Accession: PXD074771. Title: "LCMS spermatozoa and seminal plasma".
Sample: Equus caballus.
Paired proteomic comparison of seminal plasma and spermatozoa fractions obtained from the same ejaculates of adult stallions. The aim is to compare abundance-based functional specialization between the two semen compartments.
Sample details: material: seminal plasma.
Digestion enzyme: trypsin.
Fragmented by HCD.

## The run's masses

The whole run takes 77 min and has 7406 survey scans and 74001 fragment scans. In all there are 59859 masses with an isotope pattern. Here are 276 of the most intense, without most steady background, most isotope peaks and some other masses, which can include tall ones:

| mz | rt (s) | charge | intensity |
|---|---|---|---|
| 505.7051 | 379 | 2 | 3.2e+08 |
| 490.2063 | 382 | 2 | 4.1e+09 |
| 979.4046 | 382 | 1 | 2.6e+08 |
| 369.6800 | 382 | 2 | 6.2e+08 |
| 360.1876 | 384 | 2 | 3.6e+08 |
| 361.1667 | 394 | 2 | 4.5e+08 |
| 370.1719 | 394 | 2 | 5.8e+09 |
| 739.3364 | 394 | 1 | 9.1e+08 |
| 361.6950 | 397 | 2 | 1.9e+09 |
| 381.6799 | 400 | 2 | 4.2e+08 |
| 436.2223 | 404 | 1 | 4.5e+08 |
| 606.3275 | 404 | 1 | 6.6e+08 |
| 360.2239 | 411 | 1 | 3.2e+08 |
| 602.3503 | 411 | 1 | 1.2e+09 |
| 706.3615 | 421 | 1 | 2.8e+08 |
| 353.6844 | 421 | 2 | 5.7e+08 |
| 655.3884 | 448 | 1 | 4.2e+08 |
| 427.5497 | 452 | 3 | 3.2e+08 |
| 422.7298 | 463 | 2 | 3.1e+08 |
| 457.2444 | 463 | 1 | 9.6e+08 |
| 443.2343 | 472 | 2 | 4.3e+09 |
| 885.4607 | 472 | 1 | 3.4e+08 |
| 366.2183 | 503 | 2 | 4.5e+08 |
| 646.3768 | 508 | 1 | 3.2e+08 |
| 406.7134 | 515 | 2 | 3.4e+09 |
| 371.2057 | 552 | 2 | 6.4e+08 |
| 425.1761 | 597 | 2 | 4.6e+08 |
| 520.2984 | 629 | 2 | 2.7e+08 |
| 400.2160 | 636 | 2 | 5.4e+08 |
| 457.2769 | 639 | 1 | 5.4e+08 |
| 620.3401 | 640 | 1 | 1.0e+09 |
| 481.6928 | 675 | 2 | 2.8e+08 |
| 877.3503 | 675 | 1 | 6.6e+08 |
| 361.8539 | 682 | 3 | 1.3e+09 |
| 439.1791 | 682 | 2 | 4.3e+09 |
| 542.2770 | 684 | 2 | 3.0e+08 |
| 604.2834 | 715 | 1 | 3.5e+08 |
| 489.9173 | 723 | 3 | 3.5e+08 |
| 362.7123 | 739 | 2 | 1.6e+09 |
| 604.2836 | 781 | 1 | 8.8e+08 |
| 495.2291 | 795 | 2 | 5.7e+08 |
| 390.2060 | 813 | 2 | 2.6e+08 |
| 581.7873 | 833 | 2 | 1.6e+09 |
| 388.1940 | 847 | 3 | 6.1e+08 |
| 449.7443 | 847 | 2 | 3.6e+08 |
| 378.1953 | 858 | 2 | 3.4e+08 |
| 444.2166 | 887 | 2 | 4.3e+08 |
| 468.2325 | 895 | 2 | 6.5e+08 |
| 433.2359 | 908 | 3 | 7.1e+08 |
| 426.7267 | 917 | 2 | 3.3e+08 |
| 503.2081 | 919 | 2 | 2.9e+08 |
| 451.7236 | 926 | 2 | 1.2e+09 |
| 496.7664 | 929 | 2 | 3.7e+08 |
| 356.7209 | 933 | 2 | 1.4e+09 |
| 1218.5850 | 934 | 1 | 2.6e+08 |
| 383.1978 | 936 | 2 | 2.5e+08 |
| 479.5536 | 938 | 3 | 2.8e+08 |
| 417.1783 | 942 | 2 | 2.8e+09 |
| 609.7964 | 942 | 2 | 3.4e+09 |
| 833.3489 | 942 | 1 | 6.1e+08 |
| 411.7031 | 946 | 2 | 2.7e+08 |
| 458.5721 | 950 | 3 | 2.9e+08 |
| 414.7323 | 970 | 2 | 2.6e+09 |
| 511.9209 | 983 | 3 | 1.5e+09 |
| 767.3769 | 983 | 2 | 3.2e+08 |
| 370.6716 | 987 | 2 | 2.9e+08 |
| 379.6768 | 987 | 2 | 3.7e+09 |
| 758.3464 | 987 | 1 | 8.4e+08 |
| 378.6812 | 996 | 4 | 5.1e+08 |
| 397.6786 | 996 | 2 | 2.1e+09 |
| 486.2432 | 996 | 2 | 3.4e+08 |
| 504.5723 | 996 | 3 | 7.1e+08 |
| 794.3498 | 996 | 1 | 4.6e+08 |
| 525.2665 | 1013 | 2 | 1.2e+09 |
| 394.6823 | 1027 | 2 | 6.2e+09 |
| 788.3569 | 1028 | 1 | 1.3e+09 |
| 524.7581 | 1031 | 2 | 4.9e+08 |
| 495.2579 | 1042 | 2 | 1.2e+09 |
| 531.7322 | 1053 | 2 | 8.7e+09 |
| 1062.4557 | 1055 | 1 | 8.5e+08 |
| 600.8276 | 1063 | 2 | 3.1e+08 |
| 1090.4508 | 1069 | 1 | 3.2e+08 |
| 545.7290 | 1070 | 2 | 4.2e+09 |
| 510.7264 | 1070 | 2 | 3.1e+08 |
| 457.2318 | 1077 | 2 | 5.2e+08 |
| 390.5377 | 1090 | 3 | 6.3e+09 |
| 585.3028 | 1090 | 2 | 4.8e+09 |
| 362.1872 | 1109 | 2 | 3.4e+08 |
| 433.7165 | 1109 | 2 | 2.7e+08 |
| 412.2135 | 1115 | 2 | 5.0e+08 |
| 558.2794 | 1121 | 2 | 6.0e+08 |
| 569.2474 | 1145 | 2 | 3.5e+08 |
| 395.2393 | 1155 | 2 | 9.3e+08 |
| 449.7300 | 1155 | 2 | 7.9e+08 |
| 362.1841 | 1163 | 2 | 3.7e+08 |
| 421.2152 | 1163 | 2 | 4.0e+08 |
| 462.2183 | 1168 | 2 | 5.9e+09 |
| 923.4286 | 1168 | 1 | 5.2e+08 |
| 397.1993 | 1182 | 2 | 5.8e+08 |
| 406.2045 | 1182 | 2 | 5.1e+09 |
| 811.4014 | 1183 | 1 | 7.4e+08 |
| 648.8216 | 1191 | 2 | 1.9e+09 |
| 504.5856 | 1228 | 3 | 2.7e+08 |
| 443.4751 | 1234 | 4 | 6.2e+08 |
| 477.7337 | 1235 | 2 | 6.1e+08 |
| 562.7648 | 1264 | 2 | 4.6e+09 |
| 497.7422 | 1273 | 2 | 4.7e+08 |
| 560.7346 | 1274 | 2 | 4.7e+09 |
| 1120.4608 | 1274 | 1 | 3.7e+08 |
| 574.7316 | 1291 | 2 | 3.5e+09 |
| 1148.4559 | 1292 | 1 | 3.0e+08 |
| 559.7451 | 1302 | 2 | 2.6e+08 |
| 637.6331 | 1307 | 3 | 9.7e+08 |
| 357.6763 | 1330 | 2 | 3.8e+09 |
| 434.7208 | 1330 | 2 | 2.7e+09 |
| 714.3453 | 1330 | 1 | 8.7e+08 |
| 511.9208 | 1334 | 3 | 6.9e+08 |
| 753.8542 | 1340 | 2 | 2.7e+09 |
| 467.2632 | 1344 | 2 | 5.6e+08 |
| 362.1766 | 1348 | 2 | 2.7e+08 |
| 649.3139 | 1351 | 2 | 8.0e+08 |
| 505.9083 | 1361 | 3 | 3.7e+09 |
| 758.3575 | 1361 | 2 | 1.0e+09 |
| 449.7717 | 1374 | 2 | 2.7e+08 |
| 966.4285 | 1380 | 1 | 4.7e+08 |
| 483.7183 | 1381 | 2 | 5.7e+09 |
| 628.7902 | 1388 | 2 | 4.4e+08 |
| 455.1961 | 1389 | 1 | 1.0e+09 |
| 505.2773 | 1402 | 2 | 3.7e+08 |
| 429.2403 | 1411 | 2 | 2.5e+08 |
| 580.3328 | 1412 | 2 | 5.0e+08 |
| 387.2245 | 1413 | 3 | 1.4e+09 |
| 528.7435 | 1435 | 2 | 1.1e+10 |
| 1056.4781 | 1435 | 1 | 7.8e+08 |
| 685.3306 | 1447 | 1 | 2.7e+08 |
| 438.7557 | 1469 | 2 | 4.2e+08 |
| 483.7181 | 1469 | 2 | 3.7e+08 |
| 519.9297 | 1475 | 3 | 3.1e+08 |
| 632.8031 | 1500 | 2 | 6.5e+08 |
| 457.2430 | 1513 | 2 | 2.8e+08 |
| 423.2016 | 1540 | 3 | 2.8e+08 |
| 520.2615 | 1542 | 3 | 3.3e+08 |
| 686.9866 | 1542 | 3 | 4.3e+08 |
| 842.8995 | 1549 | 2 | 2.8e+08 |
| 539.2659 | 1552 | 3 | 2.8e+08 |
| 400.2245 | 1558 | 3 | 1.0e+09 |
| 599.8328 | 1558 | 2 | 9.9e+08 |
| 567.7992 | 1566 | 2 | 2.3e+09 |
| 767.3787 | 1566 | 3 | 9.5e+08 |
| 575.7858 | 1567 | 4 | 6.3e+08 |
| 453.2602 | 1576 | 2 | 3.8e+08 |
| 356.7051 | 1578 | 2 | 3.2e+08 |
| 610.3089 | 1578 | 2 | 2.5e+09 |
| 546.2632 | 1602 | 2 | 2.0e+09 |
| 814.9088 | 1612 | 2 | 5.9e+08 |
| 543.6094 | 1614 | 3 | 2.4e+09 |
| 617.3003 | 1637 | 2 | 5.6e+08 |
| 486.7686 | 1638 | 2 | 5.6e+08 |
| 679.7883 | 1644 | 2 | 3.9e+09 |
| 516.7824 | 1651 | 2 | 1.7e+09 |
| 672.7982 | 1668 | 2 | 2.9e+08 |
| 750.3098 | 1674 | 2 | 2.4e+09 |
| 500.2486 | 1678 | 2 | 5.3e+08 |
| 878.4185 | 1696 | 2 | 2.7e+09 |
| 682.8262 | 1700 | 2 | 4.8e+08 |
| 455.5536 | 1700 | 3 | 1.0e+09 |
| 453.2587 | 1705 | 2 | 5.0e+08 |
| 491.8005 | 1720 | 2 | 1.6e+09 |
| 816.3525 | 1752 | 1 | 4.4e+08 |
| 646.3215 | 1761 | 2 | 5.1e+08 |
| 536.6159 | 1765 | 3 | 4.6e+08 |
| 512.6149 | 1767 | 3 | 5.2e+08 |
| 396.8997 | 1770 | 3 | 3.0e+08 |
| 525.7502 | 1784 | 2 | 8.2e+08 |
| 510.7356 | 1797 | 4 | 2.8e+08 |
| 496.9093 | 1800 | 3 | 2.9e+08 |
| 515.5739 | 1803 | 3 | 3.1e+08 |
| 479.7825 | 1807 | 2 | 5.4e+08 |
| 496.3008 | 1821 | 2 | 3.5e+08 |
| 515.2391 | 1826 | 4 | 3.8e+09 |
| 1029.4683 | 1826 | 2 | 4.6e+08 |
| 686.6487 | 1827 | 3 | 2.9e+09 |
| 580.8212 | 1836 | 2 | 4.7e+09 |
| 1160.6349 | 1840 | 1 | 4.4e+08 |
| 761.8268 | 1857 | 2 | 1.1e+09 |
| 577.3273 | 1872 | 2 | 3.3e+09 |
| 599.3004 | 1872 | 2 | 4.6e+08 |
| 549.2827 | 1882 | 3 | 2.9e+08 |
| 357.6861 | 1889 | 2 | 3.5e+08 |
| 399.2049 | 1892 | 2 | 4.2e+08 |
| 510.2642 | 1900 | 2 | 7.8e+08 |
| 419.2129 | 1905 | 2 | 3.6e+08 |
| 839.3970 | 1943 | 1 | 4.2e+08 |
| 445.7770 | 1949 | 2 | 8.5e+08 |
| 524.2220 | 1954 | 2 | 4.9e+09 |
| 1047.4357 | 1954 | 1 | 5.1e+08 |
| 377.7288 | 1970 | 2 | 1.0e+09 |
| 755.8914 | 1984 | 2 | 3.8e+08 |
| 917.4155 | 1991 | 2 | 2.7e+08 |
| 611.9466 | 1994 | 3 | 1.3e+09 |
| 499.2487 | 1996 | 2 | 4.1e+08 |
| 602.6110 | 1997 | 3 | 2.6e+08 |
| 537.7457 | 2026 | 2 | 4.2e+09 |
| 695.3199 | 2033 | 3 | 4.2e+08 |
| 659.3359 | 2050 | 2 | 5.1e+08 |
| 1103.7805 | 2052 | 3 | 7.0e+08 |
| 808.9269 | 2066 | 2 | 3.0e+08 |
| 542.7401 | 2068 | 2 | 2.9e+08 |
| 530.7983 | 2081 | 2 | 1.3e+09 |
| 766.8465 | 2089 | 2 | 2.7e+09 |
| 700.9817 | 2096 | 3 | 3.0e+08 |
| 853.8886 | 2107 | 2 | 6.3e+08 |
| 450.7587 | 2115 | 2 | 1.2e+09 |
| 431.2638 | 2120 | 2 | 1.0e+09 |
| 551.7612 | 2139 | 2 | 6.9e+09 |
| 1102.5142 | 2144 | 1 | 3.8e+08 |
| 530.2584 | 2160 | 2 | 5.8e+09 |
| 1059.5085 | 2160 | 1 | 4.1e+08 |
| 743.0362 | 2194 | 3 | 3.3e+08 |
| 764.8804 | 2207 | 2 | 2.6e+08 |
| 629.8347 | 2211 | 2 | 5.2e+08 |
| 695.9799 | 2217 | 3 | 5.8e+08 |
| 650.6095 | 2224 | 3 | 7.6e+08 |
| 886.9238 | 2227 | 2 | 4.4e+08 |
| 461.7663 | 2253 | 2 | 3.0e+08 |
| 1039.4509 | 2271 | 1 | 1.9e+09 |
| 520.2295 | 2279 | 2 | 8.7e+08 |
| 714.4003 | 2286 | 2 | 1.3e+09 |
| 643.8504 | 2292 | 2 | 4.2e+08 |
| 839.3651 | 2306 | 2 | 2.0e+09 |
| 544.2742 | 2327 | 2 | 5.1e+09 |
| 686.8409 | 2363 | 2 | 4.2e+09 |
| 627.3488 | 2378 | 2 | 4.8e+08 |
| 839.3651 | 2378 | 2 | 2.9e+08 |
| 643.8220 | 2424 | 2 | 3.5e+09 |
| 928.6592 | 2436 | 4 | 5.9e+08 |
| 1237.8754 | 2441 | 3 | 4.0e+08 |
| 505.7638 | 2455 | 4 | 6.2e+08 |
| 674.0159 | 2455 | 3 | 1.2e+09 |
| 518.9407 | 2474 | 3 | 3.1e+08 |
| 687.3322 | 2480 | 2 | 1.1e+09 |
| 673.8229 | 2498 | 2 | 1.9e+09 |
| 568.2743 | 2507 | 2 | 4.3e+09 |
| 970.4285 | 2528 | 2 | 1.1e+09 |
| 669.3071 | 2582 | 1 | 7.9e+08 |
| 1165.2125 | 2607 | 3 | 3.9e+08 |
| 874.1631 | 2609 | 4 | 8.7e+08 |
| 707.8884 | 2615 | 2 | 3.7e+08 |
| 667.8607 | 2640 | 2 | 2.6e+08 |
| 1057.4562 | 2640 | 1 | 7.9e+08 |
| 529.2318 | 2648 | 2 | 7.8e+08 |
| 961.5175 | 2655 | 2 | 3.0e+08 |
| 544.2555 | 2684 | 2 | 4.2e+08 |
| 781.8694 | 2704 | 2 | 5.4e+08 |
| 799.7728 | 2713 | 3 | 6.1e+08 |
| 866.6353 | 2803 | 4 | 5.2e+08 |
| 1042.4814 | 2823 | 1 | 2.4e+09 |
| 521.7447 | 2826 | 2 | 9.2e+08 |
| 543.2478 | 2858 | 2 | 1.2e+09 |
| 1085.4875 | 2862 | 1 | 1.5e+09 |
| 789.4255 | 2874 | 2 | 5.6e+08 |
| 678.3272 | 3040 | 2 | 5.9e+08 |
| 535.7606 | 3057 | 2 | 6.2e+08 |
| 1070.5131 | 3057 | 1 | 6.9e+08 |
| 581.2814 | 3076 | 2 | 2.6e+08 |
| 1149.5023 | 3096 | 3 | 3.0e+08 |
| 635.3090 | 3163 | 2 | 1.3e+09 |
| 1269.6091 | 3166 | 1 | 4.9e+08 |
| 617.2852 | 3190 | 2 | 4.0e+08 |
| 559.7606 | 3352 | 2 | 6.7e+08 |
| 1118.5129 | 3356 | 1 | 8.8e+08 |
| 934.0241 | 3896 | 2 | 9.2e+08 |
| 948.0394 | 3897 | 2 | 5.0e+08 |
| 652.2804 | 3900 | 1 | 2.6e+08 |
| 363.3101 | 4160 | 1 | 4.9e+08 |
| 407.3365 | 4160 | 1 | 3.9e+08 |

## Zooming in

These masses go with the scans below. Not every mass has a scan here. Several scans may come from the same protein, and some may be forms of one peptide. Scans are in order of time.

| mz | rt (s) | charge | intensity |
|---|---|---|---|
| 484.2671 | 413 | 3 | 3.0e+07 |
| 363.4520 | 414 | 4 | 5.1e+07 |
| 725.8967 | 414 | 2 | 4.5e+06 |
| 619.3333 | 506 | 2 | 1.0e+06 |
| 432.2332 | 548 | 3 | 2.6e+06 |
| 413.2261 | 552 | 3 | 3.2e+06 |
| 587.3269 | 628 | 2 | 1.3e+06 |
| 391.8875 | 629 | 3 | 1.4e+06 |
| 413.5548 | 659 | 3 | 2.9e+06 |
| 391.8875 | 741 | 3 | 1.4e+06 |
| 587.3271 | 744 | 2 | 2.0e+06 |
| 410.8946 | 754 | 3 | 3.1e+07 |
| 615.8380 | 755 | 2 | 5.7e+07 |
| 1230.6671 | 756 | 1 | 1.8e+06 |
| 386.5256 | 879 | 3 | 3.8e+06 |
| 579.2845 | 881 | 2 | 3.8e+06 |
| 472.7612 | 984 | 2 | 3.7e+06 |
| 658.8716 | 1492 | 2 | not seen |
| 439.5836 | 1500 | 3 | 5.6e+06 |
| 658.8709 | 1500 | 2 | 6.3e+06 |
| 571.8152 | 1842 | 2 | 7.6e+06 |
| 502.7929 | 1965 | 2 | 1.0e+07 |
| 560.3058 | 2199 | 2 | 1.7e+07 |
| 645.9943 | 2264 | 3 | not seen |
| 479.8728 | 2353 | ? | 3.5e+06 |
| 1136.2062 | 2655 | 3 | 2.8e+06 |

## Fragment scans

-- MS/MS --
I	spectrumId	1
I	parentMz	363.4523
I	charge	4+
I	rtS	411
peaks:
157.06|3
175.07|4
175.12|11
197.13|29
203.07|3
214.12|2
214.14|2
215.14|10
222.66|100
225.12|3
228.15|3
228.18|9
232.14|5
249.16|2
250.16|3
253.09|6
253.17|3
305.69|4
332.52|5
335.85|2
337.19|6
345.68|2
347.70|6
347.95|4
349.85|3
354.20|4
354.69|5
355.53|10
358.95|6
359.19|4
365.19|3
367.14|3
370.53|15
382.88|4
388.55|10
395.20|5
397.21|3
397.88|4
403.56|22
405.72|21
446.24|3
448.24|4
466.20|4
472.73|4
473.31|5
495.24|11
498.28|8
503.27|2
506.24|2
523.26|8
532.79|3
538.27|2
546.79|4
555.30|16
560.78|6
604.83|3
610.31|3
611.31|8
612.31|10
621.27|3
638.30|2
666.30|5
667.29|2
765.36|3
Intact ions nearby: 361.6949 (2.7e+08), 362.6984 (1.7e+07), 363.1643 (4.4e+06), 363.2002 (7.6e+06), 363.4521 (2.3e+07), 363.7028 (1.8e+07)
Peak labels: 175.12 (y1) | 214.12 (int VN) | 214.14 (y3-17^2) | 215.14 (a2) | 222.66 (y3^2) | 225.12 (b2-18) | 332.52 (y7^3) | 337.19 (y5^2) | 358.95 (parent-18^4) | 359.19 (parent-17^4) | 367.14 (int HND) | 370.53 (y8^3) | 397.21 (y6-17^2) | 403.56 (y9^3) | 405.72 (y6^2) | 495.24 (b8-18^2) | 498.28 (y7^2) | 546.79 (y8-17^2) | 555.30 (y8^2) | 604.83 (y9^2)
Matches:
  EIVNK[Carbamidomethyl]HNDLRR (moderate, 75%)
  none of these (very low, 25%)
From: Cysteine-rich secretory protein 3 (CRISP3, O19010), if the peptide is right

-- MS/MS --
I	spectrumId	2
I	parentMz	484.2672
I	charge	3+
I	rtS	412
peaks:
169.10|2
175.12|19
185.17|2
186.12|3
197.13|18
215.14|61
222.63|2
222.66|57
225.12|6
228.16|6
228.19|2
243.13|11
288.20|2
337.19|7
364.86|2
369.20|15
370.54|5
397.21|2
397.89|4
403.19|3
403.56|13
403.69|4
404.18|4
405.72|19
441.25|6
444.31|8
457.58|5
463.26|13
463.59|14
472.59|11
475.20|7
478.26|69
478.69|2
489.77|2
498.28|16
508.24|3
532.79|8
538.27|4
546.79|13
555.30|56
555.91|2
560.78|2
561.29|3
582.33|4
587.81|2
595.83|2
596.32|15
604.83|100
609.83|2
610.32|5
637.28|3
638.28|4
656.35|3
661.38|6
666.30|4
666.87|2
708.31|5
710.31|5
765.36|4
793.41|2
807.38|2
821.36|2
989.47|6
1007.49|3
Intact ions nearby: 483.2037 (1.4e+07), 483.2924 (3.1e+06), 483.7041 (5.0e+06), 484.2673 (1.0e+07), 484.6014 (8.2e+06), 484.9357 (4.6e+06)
Peak labels: 175.12 (y1) | 215.14 (a2) | 222.66 (y3^2) | 225.12 (b2-18) | 243.13 (b2) | 337.19 (y5^2) | 370.54 (y8^3) | 397.21 (y6-17^2) | 403.56 (y9^3) | 405.72 (y6^2) | 441.25 (y10^3) | 444.31 (y3) | 478.26 (parent-18^3) | 489.77 (y7-17^2) | 498.28 (y7^2) | 546.79 (y8-17^2) | 555.30 (y8^2) | 595.83 (y9-18^2) | 596.32 (y9-17^2) | 604.83 (y9^2) | 656.35 (y5-17) | 661.38 (y10^2) | 793.41 (y6-17) | 989.47 (b8-18) | 1007.49 (b8)
Matches:
  EIVNK[Carbamidomethyl]HNDLRR (moderate, 75%)
  none of these (very low, 25%)
From: Cysteine-rich secretory protein 3 (CRISP3, O19010), if the peptide is right

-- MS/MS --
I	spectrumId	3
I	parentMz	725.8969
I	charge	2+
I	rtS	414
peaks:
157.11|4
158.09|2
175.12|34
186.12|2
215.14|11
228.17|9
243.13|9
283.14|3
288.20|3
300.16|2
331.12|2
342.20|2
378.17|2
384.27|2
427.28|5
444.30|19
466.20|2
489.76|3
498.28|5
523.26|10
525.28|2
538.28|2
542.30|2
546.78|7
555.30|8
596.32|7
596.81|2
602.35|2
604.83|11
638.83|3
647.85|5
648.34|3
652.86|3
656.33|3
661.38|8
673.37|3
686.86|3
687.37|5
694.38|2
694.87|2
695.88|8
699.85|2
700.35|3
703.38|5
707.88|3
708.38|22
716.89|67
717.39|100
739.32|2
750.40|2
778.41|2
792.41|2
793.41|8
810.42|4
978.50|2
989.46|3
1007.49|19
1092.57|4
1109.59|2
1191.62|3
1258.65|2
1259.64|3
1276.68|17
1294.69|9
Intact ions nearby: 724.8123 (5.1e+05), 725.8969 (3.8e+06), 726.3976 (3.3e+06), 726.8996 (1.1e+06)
Peak labels: 157.11 (y1-18) | 158.09 (y1-17) | 175.12 (y1) | 215.14 (a2) | 243.13 (b2) | 300.16 (int NK[Carbamidomethyl]) | 342.20 (b3) | 427.28 (y3-17) | 444.30 (y3) | 489.76 (y7-17^2) | 498.28 (y7^2) | 542.30 (y4-17) | 546.78 (y8-17^2) | 555.30 (y8^2) | 596.32 (y9-17^2) | 604.83 (y9^2) | 638.83 (b10^2) | 652.86 (y10-17^2) | 661.38 (y10^2) | 673.37 (y5) | 716.89 (parent-18^2) | 717.39 (parent-17^2) | 778.41 (b6) | 792.41 (y6-18) | 793.41 (y6-17) | 810.42 (y6) | 1007.49 (b8) | 1092.57 (y8-17) | 1109.59 (y8) | 1191.62 (y9-17) | 1258.65 (b10-18) | 1259.64 (b10-17) | 1276.68 (b10)
Matches:
  EIVNK[Carbamidomethyl]HNDLRR (high, 90%)
From: Cysteine-rich secretory protein 3 (CRISP3, O19010)

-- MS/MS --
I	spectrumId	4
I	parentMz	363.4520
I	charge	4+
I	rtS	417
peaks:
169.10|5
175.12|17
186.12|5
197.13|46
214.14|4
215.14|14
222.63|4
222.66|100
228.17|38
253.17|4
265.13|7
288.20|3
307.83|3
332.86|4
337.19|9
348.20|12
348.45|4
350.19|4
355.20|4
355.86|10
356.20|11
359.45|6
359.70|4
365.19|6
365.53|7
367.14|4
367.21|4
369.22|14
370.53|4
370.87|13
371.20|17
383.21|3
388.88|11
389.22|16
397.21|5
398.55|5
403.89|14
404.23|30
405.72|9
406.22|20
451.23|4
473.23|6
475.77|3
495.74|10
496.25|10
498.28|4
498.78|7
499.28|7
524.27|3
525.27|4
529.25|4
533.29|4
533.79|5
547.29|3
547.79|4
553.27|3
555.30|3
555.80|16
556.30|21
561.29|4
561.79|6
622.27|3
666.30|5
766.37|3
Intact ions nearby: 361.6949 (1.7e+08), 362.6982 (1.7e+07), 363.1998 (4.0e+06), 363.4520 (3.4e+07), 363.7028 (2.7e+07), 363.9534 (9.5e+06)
Same neutral mass as scan 3, in a different charge state and at about the same time. The peaks in common include scan 3's y1, y7^2 and y8^2.
Peak labels: 175.12 (y1) | 214.14 (y3-17^2) | 215.14 (a2) | 222.66 (y3^2) | 337.19 (y5^2) | 367.14 (int HND) | 370.53 (y8^3) | 405.72 (y6^2) | 498.28 (y7^2) | 555.30 (y8^2)
Matches:
  EIVNK[Carbamidomethyl]HNDLRR (moderate, 75%)
  none of these (very low, 25%)
From: Cysteine-rich secretory protein 3 (CRISP3, O19010), if the peptide is right

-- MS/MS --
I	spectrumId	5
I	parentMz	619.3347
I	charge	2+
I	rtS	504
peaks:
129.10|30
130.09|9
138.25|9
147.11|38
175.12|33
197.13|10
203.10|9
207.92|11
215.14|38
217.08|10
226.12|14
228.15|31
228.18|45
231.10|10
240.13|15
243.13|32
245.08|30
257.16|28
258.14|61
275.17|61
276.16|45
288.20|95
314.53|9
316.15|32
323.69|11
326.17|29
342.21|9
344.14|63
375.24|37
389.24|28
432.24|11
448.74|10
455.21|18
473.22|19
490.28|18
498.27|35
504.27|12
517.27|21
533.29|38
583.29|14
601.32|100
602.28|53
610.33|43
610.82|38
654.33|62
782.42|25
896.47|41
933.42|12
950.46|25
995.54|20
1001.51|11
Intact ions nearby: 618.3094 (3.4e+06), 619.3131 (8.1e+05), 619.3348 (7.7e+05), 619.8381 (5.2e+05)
Compared with scan 3, the neutral mass is about 213.12 Da lighter. Recurring here: that scan's b2, b3 and y1. Shifted by that mass, divided by the ion's charge: scan 3's y8 to 896.47 (y7 here), y8^2 to 448.74 (y7^2 here), y9^2 to 498.27 (y8^2 here).
Peak labels: 175.12 (y1) | 215.14 (a2) | 243.13 (b2) | 288.20 (y2) | 342.21 (b3) | 448.74 (y7^2) | 498.27 (y8^2) | 517.27 (y4) | 610.33 (parent-18^2) | 610.82 (parent-17^2) | 654.33 (y5) | 782.42 (y6) | 896.47 (y7) | 950.46 (b8) | 995.54 (y8)
Matches:
  EIVNKHNDLR (very high, 99%)
From: Cysteine-rich secretory protein 3 (CRISP3, O19010)

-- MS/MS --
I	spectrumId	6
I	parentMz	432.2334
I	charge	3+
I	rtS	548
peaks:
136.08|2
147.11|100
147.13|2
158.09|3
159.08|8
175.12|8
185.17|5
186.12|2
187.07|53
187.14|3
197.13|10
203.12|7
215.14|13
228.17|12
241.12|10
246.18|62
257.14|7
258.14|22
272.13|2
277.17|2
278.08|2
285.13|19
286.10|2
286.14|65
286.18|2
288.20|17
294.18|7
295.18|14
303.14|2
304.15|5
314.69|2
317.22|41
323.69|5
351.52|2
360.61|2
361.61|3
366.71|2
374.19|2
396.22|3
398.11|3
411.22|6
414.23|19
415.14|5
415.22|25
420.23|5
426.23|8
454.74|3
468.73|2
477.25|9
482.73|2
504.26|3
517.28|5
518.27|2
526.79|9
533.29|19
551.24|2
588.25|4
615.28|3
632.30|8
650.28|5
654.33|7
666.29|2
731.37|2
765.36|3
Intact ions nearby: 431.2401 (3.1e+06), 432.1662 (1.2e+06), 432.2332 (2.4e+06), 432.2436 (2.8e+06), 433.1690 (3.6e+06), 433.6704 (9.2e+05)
Peak labels: 158.09 (y1-17) | 175.12 (y1) | 215.14 (a2) | 288.20 (y2) | 351.52 (y8^3) | 411.22 (y6-18^2) | 420.23 (y6^2) | 426.23 (parent-18^3) | 468.73 (y7-17^2) | 477.25 (y7^2) | 517.28 (y4) | 518.27 (y8-17^2) | 526.79 (y8^2) | 654.33 (y5)
Matches:
  EIVNK[Carbamidomethyl]HNDLR (low, 40%)
  none of these (low, 60%)
From: Cysteine-rich secretory protein 3 (CRISP3, O19010), if the peptide is right

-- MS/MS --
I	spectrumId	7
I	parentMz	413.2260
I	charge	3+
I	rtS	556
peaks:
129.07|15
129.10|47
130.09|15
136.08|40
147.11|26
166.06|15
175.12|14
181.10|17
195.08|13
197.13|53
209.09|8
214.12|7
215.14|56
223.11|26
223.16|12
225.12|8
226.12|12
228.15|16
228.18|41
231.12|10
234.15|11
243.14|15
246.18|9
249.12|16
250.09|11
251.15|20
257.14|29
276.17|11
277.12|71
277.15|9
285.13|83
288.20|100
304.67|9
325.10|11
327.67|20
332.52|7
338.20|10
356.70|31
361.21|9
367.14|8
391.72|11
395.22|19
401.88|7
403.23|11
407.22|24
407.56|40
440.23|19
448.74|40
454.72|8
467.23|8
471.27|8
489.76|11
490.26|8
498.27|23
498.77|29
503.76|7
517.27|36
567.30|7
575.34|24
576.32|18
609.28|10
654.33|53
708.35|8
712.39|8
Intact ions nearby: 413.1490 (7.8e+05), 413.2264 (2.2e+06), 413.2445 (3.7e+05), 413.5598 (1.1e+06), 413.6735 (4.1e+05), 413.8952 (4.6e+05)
The same neutral mass as scan 5, at another charge. Recurring here: scan 5's y1, y2, y4, y5, y7^2 and y8^2.
Peak labels: 175.12 (y1) | 215.14 (a2) | 225.12 (b2-18) | 288.20 (y2) | 327.67 (y5^2) | 332.52 (y8^3) | 367.14 (int HND) | 391.72 (y6^2) | 403.23 (y3) | 407.22 (parent-18^3) | 407.56 (parent-17^3) | 440.23 (y7-17^2) | 448.74 (y7^2) | 467.23 (b8-17^2) | 489.76 (y8-17^2) | 498.27 (y8^2) | 517.27 (y4) | 654.33 (y5)
Matches:
  EIVNKHNDLR (very high, 99%)
From: Cysteine-rich secretory protein 3 (CRISP3, O19010)

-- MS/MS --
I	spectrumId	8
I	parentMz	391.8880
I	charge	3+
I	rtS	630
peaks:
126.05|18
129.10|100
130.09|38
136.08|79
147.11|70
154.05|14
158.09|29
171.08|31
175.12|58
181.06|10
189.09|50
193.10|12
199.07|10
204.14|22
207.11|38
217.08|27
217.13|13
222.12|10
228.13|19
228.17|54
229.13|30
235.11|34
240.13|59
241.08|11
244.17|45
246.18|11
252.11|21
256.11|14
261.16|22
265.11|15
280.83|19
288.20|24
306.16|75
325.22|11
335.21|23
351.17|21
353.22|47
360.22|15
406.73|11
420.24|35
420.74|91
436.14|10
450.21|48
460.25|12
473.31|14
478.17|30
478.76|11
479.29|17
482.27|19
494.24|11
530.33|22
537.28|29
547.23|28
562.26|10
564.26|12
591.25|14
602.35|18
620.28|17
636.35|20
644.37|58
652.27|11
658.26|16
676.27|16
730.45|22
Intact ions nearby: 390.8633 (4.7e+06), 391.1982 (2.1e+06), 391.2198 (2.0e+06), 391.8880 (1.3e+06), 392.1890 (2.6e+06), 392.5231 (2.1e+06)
Peak labels: 129.10 (y1-18) | 130.09 (y1-17) | 147.11 (y1) | 189.09 (a2) | 199.07 (b2-18) | 217.08 (b2) | 261.16 (y2) | 360.22 (y3) | 473.31 (y4) | 479.29 (y8^2) | 602.35 (y5) | 730.45 (y6)
Matches:
  SEVQKEIVNK (very high, 99%)
From: Cysteine-rich secretory protein 3 (CRISP3, O19010)

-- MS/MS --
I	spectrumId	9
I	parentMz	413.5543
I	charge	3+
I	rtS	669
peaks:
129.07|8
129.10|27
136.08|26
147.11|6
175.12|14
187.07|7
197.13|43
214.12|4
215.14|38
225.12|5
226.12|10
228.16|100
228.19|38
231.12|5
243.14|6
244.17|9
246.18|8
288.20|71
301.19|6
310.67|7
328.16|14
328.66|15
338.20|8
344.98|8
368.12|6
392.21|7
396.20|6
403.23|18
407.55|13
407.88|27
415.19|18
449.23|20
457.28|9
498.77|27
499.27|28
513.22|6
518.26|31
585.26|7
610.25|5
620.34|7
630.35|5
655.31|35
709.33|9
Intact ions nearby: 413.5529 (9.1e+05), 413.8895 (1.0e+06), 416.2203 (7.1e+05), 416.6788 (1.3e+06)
Relative to scan 7, this peptide measures about 0.98 Da heavier. Recurring here: scan 7's y1, y2 and y3. Moved by the same mass, divided by the ion's charge: scan 7's y4 to 518.26, y5 to 655.31, y5^2 to 328.16, y6^2 to 392.21, y7^2 to 449.23.
Peak labels: 175.12 (y1) | 214.12 (int VN) | 215.14 (a2) | 225.12 (b2-18) | 288.20 (y2) | 328.16 (y5^2) | 392.21 (y6^2) | 403.23 (y3) | 407.55 (parent-18^3) | 407.88 (parent-17^3) | 449.23 (y7^2) | 498.77 (y8^2) | 499.27 (y8^2+i) | 518.26 (y4) | 655.31 (y5)
Matches:
  EIVNKHN[Deamidated]DLR (very high, 99%)
From: Cysteine-rich secretory protein 3 (CRISP3, O19010)

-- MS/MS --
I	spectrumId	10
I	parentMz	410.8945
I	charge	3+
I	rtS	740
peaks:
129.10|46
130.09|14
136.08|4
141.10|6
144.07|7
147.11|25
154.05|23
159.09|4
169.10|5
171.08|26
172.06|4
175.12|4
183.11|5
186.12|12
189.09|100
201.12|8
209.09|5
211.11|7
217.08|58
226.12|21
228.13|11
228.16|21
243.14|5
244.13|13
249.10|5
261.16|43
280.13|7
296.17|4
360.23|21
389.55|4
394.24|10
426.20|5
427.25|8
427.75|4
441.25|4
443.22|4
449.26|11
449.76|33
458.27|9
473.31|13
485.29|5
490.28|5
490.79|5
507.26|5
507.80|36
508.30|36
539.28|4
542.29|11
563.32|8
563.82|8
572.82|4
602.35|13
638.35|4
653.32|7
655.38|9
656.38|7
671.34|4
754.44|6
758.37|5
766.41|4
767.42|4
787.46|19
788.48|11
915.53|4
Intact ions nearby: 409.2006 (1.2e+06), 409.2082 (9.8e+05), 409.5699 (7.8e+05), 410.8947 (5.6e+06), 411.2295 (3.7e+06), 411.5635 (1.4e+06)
Against scan 8, this peptide measures about 57.02 Da heavier. Shared peaks include scan 8's b2, y1, y2, y3, y4 and y5. Shifted by that mass, divided by the ion's charge: that scan's y6 to 787.46, y8^2 to 507.80.
Peak labels: 129.10 (y1-18) | 130.09 (y1-17) | 147.11 (y1) | 189.09 (a2) | 217.08 (b2) | 228.13 (int VQ) | 243.14 (y2-18) | 244.13 (y2-17) | 261.16 (y2) | 360.23 (y3) | 394.24 (y6^2) | 426.20 (b4-18) | 449.26 (y7-18^2) | 449.76 (y7-17^2) | 458.27 (y7^2) | 473.31 (y4) | 507.80 (y8^2) | 508.30 (y8^2+i) | 542.29 (int EVQK[Carbamidomethyl]) | 563.32 (y9-18^2) | 563.82 (y9-18^2+i) | 602.35 (y5) | 758.37 (b6) | 787.46 (y6) | 915.53 (y7)
Matches:
  SEVQK[Carbamidomethyl]EIVNK (high, 90%)
From: Cysteine-rich secretory protein 3 (CRISP3, O19010)

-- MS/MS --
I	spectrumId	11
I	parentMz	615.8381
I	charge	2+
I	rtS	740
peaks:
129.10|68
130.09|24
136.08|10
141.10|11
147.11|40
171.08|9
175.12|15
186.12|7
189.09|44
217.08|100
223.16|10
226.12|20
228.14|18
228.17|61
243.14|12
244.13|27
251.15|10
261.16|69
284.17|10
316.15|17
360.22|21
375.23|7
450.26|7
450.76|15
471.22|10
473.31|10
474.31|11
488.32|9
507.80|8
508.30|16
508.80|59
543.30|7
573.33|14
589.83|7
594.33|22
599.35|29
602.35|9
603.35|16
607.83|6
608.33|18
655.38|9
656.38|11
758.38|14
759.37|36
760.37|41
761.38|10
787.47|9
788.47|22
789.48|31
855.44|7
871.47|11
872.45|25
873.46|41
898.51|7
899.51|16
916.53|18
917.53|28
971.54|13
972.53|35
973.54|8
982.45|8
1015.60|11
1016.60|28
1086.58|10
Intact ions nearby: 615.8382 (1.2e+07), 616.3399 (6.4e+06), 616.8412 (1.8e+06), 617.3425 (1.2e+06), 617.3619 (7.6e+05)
Same neutral mass as scan 10, in a different charge state and at about the same time. Recurring here: that scan's b6, y1, y2, y3, y4, y5, y6 and y8^2.
Peak labels: 129.10 (y1-18) | 130.09 (y1-17) | 147.11 (y1) | 189.09 (a2) | 217.08 (b2) | 244.13 (y2-17) | 261.16 (y2) | 316.15 (b3) | 360.22 (y3) | 473.31 (y4) | 507.80 (y8^2) | 602.35 (y5) | 758.38 (b6) | 787.47 (y6) | 898.51 (y7-17)
Matches:
  SEVQK[Carbamidomethyl]EIVNK (moderate, 75%)
  none of these (very low, 25%)
From: Cysteine-rich secretory protein 3 (CRISP3, O19010), if the peptide is right

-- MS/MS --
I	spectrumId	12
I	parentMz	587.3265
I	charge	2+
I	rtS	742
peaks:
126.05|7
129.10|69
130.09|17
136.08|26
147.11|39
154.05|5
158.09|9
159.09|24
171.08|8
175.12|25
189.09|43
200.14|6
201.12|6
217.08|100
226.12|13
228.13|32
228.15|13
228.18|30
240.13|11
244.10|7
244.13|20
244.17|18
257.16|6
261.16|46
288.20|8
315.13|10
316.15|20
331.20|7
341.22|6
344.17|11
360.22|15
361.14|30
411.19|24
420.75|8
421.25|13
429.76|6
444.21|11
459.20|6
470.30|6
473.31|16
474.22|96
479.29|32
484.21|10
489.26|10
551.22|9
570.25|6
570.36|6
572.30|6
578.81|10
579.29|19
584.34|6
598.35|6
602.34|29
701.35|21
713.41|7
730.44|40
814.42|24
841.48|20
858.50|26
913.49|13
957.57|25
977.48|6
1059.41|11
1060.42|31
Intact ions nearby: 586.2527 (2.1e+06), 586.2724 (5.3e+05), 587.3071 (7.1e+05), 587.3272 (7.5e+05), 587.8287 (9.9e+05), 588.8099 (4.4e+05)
The same neutral mass as scan 8, in a different charge state, but 2 min later. Shared peaks include scan 8's b2, y1, y2, y3, y4, y5, y6 and y8^2.
Peak labels: 129.10 (y1-18) | 130.09 (y1-17) | 147.11 (y1) | 189.09 (a2) | 200.14 (int VQ-28) | 217.08 (b2) | 228.13 (int VQ) | 244.13 (y2-17) | 257.16 (int QK) | 261.16 (y2) | 316.15 (b3) | 360.22 (y3) | 420.75 (y7-18^2) | 421.25 (y7-17^2) | 429.76 (y7^2) | 444.21 (b4) | 473.31 (y4) | 479.29 (y8^2) | 572.30 (b5) | 578.81 (parent-17^2) | 584.34 (y5-18) | 602.34 (y5) | 701.35 (b6) | 713.41 (y6-17) | 730.44 (y6) | 814.42 (b7) | 841.48 (y7-17) | 858.50 (y7) | 913.49 (b8) | 957.57 (y8)
Matches:
  SEVQKEIVNK (very high, 99%)
From: Cysteine-rich secretory protein 3 (CRISP3, O19010)

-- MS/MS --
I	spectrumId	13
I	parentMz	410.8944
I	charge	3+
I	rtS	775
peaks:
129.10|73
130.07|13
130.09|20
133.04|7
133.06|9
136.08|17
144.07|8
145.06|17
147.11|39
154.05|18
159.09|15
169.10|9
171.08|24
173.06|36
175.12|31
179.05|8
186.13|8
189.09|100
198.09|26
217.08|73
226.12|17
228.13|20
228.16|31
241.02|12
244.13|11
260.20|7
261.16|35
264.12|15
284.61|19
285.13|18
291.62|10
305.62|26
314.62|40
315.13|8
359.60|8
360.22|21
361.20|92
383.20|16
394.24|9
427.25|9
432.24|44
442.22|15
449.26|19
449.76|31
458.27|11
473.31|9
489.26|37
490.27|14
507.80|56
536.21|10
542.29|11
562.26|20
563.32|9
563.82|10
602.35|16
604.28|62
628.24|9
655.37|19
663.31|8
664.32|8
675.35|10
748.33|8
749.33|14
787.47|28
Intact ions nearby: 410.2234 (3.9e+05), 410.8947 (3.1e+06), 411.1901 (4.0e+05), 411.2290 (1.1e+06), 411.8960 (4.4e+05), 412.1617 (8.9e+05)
Same precursor as scan 10. Recurring here: that scan's y2, y3, y4, y5, y6, y6^2, y7^2 and y8^2.
Peak labels: 129.10 (y1-18) | 130.09 (y1-17) | 147.11 (y1) | 189.09 (a2) | 217.08 (b2) | 244.13 (y2-17) | 261.16 (y2) | 360.22 (y3) | 394.24 (y6^2) | 449.26 (y7-18^2) | 449.76 (y7-17^2) | 458.27 (y7^2) | 473.31 (y4) | 507.80 (y8^2) | 542.29 (int EVQK[Carbamidomethyl]) | 563.32 (y9-18^2) | 563.82 (y9-18^2+i) | 602.35 (y5) | 787.47 (y6)
Matches:
  SEVQK[Carbamidomethyl]EIVNK (moderate, 75%)
  none of these (very low, 25%)
From: Cysteine-rich secretory protein 3 (CRISP3, O19010), if the peptide is right

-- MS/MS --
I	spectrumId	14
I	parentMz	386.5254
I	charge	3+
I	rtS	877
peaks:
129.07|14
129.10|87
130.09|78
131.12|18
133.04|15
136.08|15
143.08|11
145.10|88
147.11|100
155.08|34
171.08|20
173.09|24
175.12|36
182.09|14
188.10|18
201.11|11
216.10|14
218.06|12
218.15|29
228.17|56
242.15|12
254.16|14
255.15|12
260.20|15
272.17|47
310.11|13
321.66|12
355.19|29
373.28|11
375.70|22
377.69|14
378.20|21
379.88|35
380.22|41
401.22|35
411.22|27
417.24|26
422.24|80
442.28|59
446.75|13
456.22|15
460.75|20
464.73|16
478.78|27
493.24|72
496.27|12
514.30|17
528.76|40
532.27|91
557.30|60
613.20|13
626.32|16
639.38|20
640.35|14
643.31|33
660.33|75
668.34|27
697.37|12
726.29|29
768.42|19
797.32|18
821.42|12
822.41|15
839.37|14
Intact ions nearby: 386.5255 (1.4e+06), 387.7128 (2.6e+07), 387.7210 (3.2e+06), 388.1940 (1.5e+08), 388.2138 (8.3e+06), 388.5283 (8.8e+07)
Peak labels: 129.10 (y1-18) | 130.09 (y1-17) | 133.04 (immonium C(cam)) | 145.10 (a2) | 147.11 (y1) | 155.08 (b2-18) | 173.09 (b2) | 260.20 (y2) | 373.28 (y3) | 456.22 (y7-17^2) | 464.73 (y7^2) | 493.24 (y8^2) | 528.76 (y9^2) | 639.38 (y5) | 768.42 (y6)
Matches:
  TAGC[Carbamidomethyl]EHELLK (very high, 99%)
From: a variant or close relative of Cysteine-rich secretory protein 3 (CRISP3, O19010)

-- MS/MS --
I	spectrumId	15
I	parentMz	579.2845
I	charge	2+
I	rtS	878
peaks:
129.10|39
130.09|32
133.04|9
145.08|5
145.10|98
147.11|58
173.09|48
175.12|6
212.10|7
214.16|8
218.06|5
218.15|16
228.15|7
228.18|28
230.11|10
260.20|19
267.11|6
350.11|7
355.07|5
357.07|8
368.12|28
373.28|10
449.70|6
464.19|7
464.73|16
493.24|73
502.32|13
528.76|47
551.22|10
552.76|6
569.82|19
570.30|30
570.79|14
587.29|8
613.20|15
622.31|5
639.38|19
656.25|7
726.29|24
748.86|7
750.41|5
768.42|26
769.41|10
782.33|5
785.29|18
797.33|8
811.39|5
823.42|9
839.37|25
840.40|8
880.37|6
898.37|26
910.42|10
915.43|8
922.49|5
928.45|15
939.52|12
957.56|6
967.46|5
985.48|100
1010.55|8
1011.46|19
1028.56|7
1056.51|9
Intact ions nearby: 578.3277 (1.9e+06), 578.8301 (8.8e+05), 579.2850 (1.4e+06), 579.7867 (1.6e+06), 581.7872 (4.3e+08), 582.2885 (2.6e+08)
The same neutral mass as scan 14, at another charge and at about the same time. Recurring here: scan 14's y1, y2, y3, y5, y6, y7^2, y8^2 and y9^2.
Peak labels: 129.10 (y1-18) | 130.09 (y1-17) | 133.04 (immonium C(cam)) | 145.10 (a2) | 147.11 (y1) | 173.09 (b2) | 212.10 (b3-18) | 218.06 (int GC[Carbamidomethyl]) | 230.11 (b3) | 260.20 (y2) | 267.11 (int EH) | 373.28 (y3) | 449.70 (b8^2) | 464.73 (y7^2) | 493.24 (y8^2) | 502.32 (y4) | 528.76 (y9^2) | 639.38 (y5) | 656.25 (b6) | 750.41 (y6-18) | 768.42 (y6) | 785.29 (b7) | 880.37 (b8-18) | 898.37 (b8) | 928.45 (y7) | 967.46 (y8-18) | 985.48 (y8) | 1011.46 (b9) | 1056.51 (y9)
Matches:
  TAGC[Carbamidomethyl]EHELLK (very high, 99%)
From: a variant or close relative of Cysteine-rich secretory protein 3 (CRISP3, O19010)

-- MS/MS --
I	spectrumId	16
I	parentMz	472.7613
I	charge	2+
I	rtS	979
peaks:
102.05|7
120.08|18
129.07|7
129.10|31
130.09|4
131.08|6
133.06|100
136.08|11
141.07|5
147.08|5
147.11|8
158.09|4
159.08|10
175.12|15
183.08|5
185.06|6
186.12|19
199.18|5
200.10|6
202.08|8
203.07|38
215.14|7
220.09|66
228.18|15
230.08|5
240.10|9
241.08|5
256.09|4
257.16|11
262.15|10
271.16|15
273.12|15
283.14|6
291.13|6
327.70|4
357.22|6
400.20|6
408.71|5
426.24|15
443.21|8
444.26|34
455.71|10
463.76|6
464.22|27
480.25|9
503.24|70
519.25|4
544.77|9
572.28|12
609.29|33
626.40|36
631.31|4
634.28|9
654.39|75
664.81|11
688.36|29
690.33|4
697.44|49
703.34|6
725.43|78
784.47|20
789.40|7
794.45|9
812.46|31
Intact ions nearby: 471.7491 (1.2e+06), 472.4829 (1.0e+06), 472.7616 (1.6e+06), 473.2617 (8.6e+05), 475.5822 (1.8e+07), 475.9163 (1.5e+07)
Peak labels: 131.08 (int AS-28) | 133.06 (y1) | 141.07 (int AS-18) | 159.08 (int AS) | 202.08 (y2-18) | 203.07 (y2-17) | 220.09 (y2) | 262.15 (b5-18^2) | 271.16 (b5^2) | 273.12 (y3-18) | 291.13 (y3) | 327.70 (b6^2) | 357.22 (b3) | 426.24 (b4-18) | 444.26 (b4) | 463.76 (parent-18^2) | 626.40 (a6) | 654.39 (b6) | 697.44 (a7) | 725.43 (b7) | 784.47 (a8) | 794.45 (b8-18) | 812.46 (b8)
Matches:
  RTVSPLASN (very high, 99%)
From: Cysteine-rich secretory protein 3 (CRISP3, O19010)

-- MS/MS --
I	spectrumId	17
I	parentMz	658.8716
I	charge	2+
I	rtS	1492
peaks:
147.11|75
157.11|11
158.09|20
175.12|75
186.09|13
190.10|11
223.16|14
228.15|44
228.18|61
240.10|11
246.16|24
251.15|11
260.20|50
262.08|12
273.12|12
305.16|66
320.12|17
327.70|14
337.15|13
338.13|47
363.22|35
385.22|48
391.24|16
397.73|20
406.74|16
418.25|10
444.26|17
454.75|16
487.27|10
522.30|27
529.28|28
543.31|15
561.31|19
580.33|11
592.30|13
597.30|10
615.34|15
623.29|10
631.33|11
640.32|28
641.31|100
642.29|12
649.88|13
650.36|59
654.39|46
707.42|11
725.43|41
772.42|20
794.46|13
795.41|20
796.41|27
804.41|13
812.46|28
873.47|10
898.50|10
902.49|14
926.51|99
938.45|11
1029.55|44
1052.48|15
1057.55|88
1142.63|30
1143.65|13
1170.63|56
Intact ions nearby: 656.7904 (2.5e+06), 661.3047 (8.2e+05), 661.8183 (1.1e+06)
Compared with scan 16, the neutral mass is about 372.22 Da heavier. The peaks in common include that scan's b4, b6, b6^2, b7 and b8.
Peak labels: 147.11 (y1) | 260.20 (y2) | 273.12 (int ASN) | 327.70 (b6^2) | 363.22 (b7^2) | 391.24 (y3) | 397.73 (b8-18^2) | 406.74 (b8^2) | 444.26 (b4) | 454.75 (b9-18^2) | 487.27 (y4-18) | 529.28 (b10^2) | 650.36 (parent-17^2) | 654.39 (b6) | 707.42 (b7-18) | 725.43 (b7) | 794.46 (b8-18) | 812.46 (b8) | 926.51 (b9) | 1029.55 (a10) | 1057.55 (b10) | 1142.63 (y11-18) | 1170.63 (b11)
Matches:
  RTVSPLASNMLK (very high, 99%)
From: Cysteine-rich secretory protein 3 (CRISP3, O19010)

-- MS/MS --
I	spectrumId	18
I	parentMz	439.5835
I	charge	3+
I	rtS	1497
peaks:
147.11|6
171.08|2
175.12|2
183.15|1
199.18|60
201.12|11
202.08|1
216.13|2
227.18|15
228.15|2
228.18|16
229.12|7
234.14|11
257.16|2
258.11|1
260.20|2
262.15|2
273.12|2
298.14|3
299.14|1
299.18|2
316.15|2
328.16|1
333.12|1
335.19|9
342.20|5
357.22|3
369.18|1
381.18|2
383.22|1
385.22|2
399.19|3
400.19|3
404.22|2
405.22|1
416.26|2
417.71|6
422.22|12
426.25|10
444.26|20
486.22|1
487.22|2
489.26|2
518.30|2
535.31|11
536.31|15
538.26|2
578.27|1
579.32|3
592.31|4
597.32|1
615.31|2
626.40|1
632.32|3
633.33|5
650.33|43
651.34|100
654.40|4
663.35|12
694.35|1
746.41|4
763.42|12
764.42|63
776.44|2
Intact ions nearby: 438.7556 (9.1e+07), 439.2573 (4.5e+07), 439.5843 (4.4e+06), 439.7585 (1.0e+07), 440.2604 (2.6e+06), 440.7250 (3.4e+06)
The same neutral mass as scan 17, in a different charge state and at about the same time. Recurring here: scan 17's b4, b6, y1 and y2.
Peak labels: 147.11 (y1) | 260.20 (y2) | 262.15 (b5-18^2) | 357.22 (b3) | 416.26 (a4) | 426.25 (b4-18) | 444.26 (b4) | 592.31 (y5) | 626.40 (a6) | 654.40 (b6) | 663.35 (y6) | 776.44 (y7)
Matches:
  RTVSPLASNMLK (high, 90%)
From: Cysteine-rich secretory protein 3 (CRISP3, O19010)
Probably mixed in: ILDLSTSK [z=2] - 227.18 (b2) | 234.14 (y2) | 335.19 (y3) | 342.20 (b3) | 422.22 (y4) | 535.31 (y5) | 650.33 (y6) | 763.42 (y7)

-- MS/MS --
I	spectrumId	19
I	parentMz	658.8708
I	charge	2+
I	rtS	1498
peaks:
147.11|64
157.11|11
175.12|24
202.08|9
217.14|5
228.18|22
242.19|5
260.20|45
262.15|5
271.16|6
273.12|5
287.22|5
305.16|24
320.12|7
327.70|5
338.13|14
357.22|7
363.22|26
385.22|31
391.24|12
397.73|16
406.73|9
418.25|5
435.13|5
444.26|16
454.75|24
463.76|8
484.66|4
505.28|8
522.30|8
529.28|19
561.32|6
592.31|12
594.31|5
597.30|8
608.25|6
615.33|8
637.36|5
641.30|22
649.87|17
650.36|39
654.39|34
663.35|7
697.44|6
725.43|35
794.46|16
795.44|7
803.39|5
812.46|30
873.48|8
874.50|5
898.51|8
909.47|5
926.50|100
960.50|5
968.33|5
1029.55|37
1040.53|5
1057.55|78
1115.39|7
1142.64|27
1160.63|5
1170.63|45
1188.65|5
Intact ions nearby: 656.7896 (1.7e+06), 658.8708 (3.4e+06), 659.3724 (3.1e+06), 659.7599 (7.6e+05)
Same precursor as scan 17 and at about the same time. The peaks in common include that scan's b8^2, b9, b10, b10^2, b11, y1, y2 and y3.
Peak labels: 147.11 (y1) | 202.08 (int SN) | 242.19 (y2-18) | 260.20 (y2) | 273.12 (int ASN) | 327.70 (b6^2) | 357.22 (b3) | 363.22 (b7^2) | 391.24 (y3) | 397.73 (b8-18^2) | 406.73 (b8^2) | 444.26 (b4) | 454.75 (b9-18^2) | 463.76 (b9^2) | 505.28 (y4) | 529.28 (b10^2) | 592.31 (y5) | 637.36 (b6-17) | 649.87 (parent-18^2) | 650.36 (parent-17^2) | 654.39 (b6) | 663.35 (y6) | 697.44 (a7) | 725.43 (b7) | 794.46 (b8-18) | 795.44 (b8-17) | 812.46 (b8) | 873.48 (y8) | 898.51 (a9) | 909.47 (b9-17) | 926.50 (b9) | 1029.55 (a10) | 1040.53 (b10-17) | 1057.55 (b10) | 1142.64 (a11) | 1160.63 (y11) | 1170.63 (b11)
Matches:
  RTVSPLASNMLK (very high, 99%)
From: Cysteine-rich secretory protein 3 (CRISP3, O19010)

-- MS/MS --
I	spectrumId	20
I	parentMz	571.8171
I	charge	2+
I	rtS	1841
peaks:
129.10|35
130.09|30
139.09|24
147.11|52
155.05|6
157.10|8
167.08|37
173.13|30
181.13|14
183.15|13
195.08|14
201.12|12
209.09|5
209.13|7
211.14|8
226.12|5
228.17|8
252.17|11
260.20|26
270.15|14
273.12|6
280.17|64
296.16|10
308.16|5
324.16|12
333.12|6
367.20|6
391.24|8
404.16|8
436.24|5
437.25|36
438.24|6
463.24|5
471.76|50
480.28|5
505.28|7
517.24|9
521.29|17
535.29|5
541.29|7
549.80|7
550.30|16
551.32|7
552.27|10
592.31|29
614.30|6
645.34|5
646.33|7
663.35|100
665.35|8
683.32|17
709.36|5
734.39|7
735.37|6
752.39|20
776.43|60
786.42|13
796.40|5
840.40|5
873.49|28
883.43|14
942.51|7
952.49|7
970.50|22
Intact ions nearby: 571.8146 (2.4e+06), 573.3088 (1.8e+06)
Relative to scan 19, the neutral mass is about 174.11 Da lighter. The peaks in common include that scan's y1, y2, y3, y4, y5, y6 and y8. Shifted by that mass: scan 19's b4 to 270.15 (b3 here), b6 to 480.28 (b5 here), b7 to 551.32 (b6 here), b9 to 752.39 (b8 here), b10 to 883.43 (b9 here).
Peak labels: 129.10 (y1-18) | 130.09 (y1-17) | 139.09 (int S[Dehydrated]P-28) | 147.11 (y1) | 167.08 (int S[Dehydrated]P) | 173.13 (a2) | 183.15 (int PL-28) | 201.12 (b2) | 211.14 (int PL) | 260.20 (y2) | 270.15 (b3) | 273.12 (int ASN) | 280.17 (int S[Dehydrated]PL) | 333.12 (int SNM) | 367.20 (b4) | 391.24 (y3) | 404.16 (int ASNM) | 437.25 (y8^2) | 463.24 (y9-17^2) | 471.76 (y9^2) | 480.28 (b5) | 505.28 (y4) | 521.29 (y10^2) | 551.32 (b6) | 592.31 (y5) | 614.30 (int PLASNM) | 645.34 (y6-18) | 646.33 (y6-17) | 663.35 (y6) | 734.39 (b8-18) | 735.37 (b8-17) | 752.39 (b8) | 776.43 (y7) | 873.49 (y8) | 883.43 (b9) | 942.51 (y9)
Matches:
  TVS[Dehydrated]PLASNMLK (high, 90%)
From: Cysteine-rich secretory protein 3 (CRISP3, O19010)

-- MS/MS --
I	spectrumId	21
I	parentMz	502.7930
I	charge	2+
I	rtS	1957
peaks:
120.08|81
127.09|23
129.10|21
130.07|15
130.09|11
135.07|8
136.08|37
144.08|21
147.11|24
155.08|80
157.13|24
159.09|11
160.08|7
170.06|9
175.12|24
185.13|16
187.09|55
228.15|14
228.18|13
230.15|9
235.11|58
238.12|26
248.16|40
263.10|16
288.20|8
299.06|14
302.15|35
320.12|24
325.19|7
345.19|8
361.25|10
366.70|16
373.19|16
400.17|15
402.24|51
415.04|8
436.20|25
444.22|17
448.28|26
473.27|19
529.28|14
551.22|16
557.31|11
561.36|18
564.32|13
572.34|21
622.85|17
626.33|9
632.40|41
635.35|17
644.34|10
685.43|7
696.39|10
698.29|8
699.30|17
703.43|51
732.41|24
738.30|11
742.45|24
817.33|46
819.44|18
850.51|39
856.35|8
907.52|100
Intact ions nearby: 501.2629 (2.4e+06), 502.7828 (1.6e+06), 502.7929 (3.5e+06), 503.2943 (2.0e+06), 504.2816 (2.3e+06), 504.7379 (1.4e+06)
Peak labels: 120.08 (immonium F) | 127.09 (a2) | 129.10 (y1-18) | 130.09 (y1-17) | 147.11 (y1) | 155.08 (b2) | 157.13 (int AL-28) | 185.13 (int AL) | 230.15 (y2-18) | 248.16 (y2) | 302.15 (b3) | 345.19 (a4) | 361.25 (y3) | 373.19 (b4) | 444.22 (b5) | 448.28 (y4) | 557.31 (b6) | 561.36 (y5) | 626.33 (b7-18) | 632.40 (y6) | 644.34 (b7) | 685.43 (y7-18) | 703.43 (y7) | 850.51 (y8) | 907.52 (y9)
Matches:
  PGFAALSITK (very high, 99%)
From: Cysteine-rich secretory protein 3 (CRISP3, O19010)

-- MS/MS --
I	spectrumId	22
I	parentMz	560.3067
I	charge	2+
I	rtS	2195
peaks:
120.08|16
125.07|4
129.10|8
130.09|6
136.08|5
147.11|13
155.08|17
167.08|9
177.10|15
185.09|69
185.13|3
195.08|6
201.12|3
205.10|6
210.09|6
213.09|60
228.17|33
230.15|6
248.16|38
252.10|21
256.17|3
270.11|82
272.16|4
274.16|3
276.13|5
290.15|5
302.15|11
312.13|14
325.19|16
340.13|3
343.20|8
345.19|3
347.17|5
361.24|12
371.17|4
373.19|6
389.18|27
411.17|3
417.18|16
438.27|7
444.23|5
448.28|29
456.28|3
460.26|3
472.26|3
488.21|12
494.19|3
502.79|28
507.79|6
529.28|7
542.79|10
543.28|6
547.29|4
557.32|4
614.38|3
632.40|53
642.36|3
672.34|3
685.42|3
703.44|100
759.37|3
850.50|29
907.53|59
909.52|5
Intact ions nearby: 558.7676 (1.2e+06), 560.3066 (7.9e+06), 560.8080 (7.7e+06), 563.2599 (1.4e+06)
Against scan 21, the neutral mass is about 115.03 Da heavier. Recurring here: that scan's y1, y2, y3, y4, y6, y7, y8 and y9. Shifted by that mass: that scan's b2 to 270.11 (b3 here), b3 to 417.18 (b4 here), b4 to 488.21 (b5 here), b6 to 672.34 (b7 here), b7 to 759.37 (b8 here).
Peak labels: 120.08 (immonium F) | 129.10 (y1-18) | 130.09 (y1-17) | 147.11 (y1) | 155.08 (int PG) | 177.10 (int GF-28) | 185.09 (a2) | 185.13 (int AL) | 195.08 (b2-18) | 201.12 (int LS) | 205.10 (int GF) | 213.09 (b2) | 230.15 (y2-18) | 248.16 (y2) | 252.10 (b3-18) | 256.17 (int AAL) | 270.11 (b3) | 272.16 (int ALS) | 276.13 (int GFA) | 290.15 (int FAA) | 343.20 (int AALS) | 347.17 (int GFAA) | 361.24 (y3) | 373.19 (int PGFA) | 389.18 (a4) | 417.18 (b4) | 444.23 (int PGFAA) | 448.28 (y4) | 488.21 (b5) | 502.79 (y10^2) | 614.38 (y6-18) | 632.40 (y6) | 672.34 (b7) | 685.42 (y7-18) | 703.44 (y7) | 759.37 (b8) | 850.50 (y8) | 907.53 (y9)
Matches:
  DPGFAALSITK (very high, 99%)
From: Cysteine-rich secretory protein 3 (CRISP3, O19010)

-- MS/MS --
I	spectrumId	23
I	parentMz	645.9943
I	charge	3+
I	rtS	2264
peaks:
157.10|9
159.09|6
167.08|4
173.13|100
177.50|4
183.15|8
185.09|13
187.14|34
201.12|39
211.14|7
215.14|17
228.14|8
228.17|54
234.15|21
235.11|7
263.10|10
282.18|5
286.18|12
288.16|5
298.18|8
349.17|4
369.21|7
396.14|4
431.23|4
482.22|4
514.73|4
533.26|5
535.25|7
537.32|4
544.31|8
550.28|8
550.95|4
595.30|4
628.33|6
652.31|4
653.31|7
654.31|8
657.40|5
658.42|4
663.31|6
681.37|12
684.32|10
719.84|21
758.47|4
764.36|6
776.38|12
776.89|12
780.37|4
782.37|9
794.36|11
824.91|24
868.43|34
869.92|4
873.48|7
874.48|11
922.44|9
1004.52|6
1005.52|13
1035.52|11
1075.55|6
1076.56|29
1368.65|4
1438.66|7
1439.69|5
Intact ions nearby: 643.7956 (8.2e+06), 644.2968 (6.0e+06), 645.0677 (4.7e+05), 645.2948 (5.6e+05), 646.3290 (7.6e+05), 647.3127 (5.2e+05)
Peak labels: 157.10 (int SP-28) | 159.09 (immonium W) | 167.08 (int SP-18) | 173.13 (a2) | 183.15 (int PL-28) | 185.09 (int SP) | 201.12 (b2) | 211.14 (int PL) | 234.15 (y2) | 282.18 (int PLA) | 288.16 (b3) | 349.17 (y3) | 369.21 (int SPLA) | 535.25 (y4) | 550.28 (y14^3) | 628.33 (b12-18^2) | 663.31 (y5) | 684.32 (y11^2) | 719.84 (y12^2) | 776.38 (y13^2) | 776.89 (y13^2+i) | 794.36 (y6) | 824.91 (y14^2) | 868.43 (y15^2) | 922.44 (y7) | 1035.52 (y8) | 1438.66 (y12)
Matches:
  TVSPLASNMLKMQWDSK (very high, 99%)
From: Cysteine-rich secretory protein 3 (CRISP3, O19010)

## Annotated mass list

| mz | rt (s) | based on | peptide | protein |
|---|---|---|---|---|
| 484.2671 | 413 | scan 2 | EIVNK[Carbamidomethyl]HNDLRR (uncertain) | CRISP3, if the peptide is right |
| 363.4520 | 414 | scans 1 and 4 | EIVNK[Carbamidomethyl]HNDLRR (uncertain) | CRISP3, if the peptide is right |
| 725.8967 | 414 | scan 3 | EIVNK[Carbamidomethyl]HNDLRR | CRISP3 |
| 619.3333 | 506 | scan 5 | EIVNKHNDLR | CRISP3 |
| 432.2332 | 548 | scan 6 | EIVNK[Carbamidomethyl]HNDLR (only a guess) | CRISP3, if the peptide is right |
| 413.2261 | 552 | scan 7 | EIVNKHNDLR | CRISP3 |
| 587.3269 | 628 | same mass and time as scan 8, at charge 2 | SEVQKEIVNK | CRISP3 |
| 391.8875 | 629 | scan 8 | SEVQKEIVNK | CRISP3 |
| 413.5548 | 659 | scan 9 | EIVNKHN[Deamidated]DLR | CRISP3 |
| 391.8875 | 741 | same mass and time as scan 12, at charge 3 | SEVQKEIVNK | CRISP3 |
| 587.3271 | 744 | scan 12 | SEVQKEIVNK | CRISP3 |
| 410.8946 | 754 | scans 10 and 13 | SEVQK[Carbamidomethyl]EIVNK | CRISP3 |
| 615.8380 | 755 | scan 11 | SEVQK[Carbamidomethyl]EIVNK (uncertain) | CRISP3, if the peptide is right |
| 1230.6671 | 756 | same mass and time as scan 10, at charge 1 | SEVQK[Carbamidomethyl]EIVNK | CRISP3 |
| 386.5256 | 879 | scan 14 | TAGC[Carbamidomethyl]EHELLK | a variant or close relative of CRISP3 |
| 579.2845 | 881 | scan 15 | TAGC[Carbamidomethyl]EHELLK | a variant or close relative of CRISP3 |
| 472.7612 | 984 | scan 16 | RTVSPLASN | CRISP3 |
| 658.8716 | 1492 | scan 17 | RTVSPLASNMLK | CRISP3 |
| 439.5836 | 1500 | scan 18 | RTVSPLASNMLK | CRISP3 |
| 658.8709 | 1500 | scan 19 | RTVSPLASNMLK | CRISP3 |
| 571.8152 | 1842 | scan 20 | TVS[Dehydrated]PLASNMLK | CRISP3 |
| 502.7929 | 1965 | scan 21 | PGFAALSITK | CRISP3 |
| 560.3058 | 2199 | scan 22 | DPGFAALSITK | CRISP3 |
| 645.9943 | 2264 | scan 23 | TVSPLASNMLKMQWDSK | CRISP3 |
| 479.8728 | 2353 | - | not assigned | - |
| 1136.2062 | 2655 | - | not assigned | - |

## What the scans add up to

- Scans 3, 5, 7, 8, 9, 10, 12, 14, 15, 16, 17, 18, 19, 20, 21, 22 and 23: 10 peptides of Cysteine-rich secretory protein 3 (CRISP3, O19010) or of its close relatives. Scans 1, 2, 4, 6, 11 and 13 may belong here too.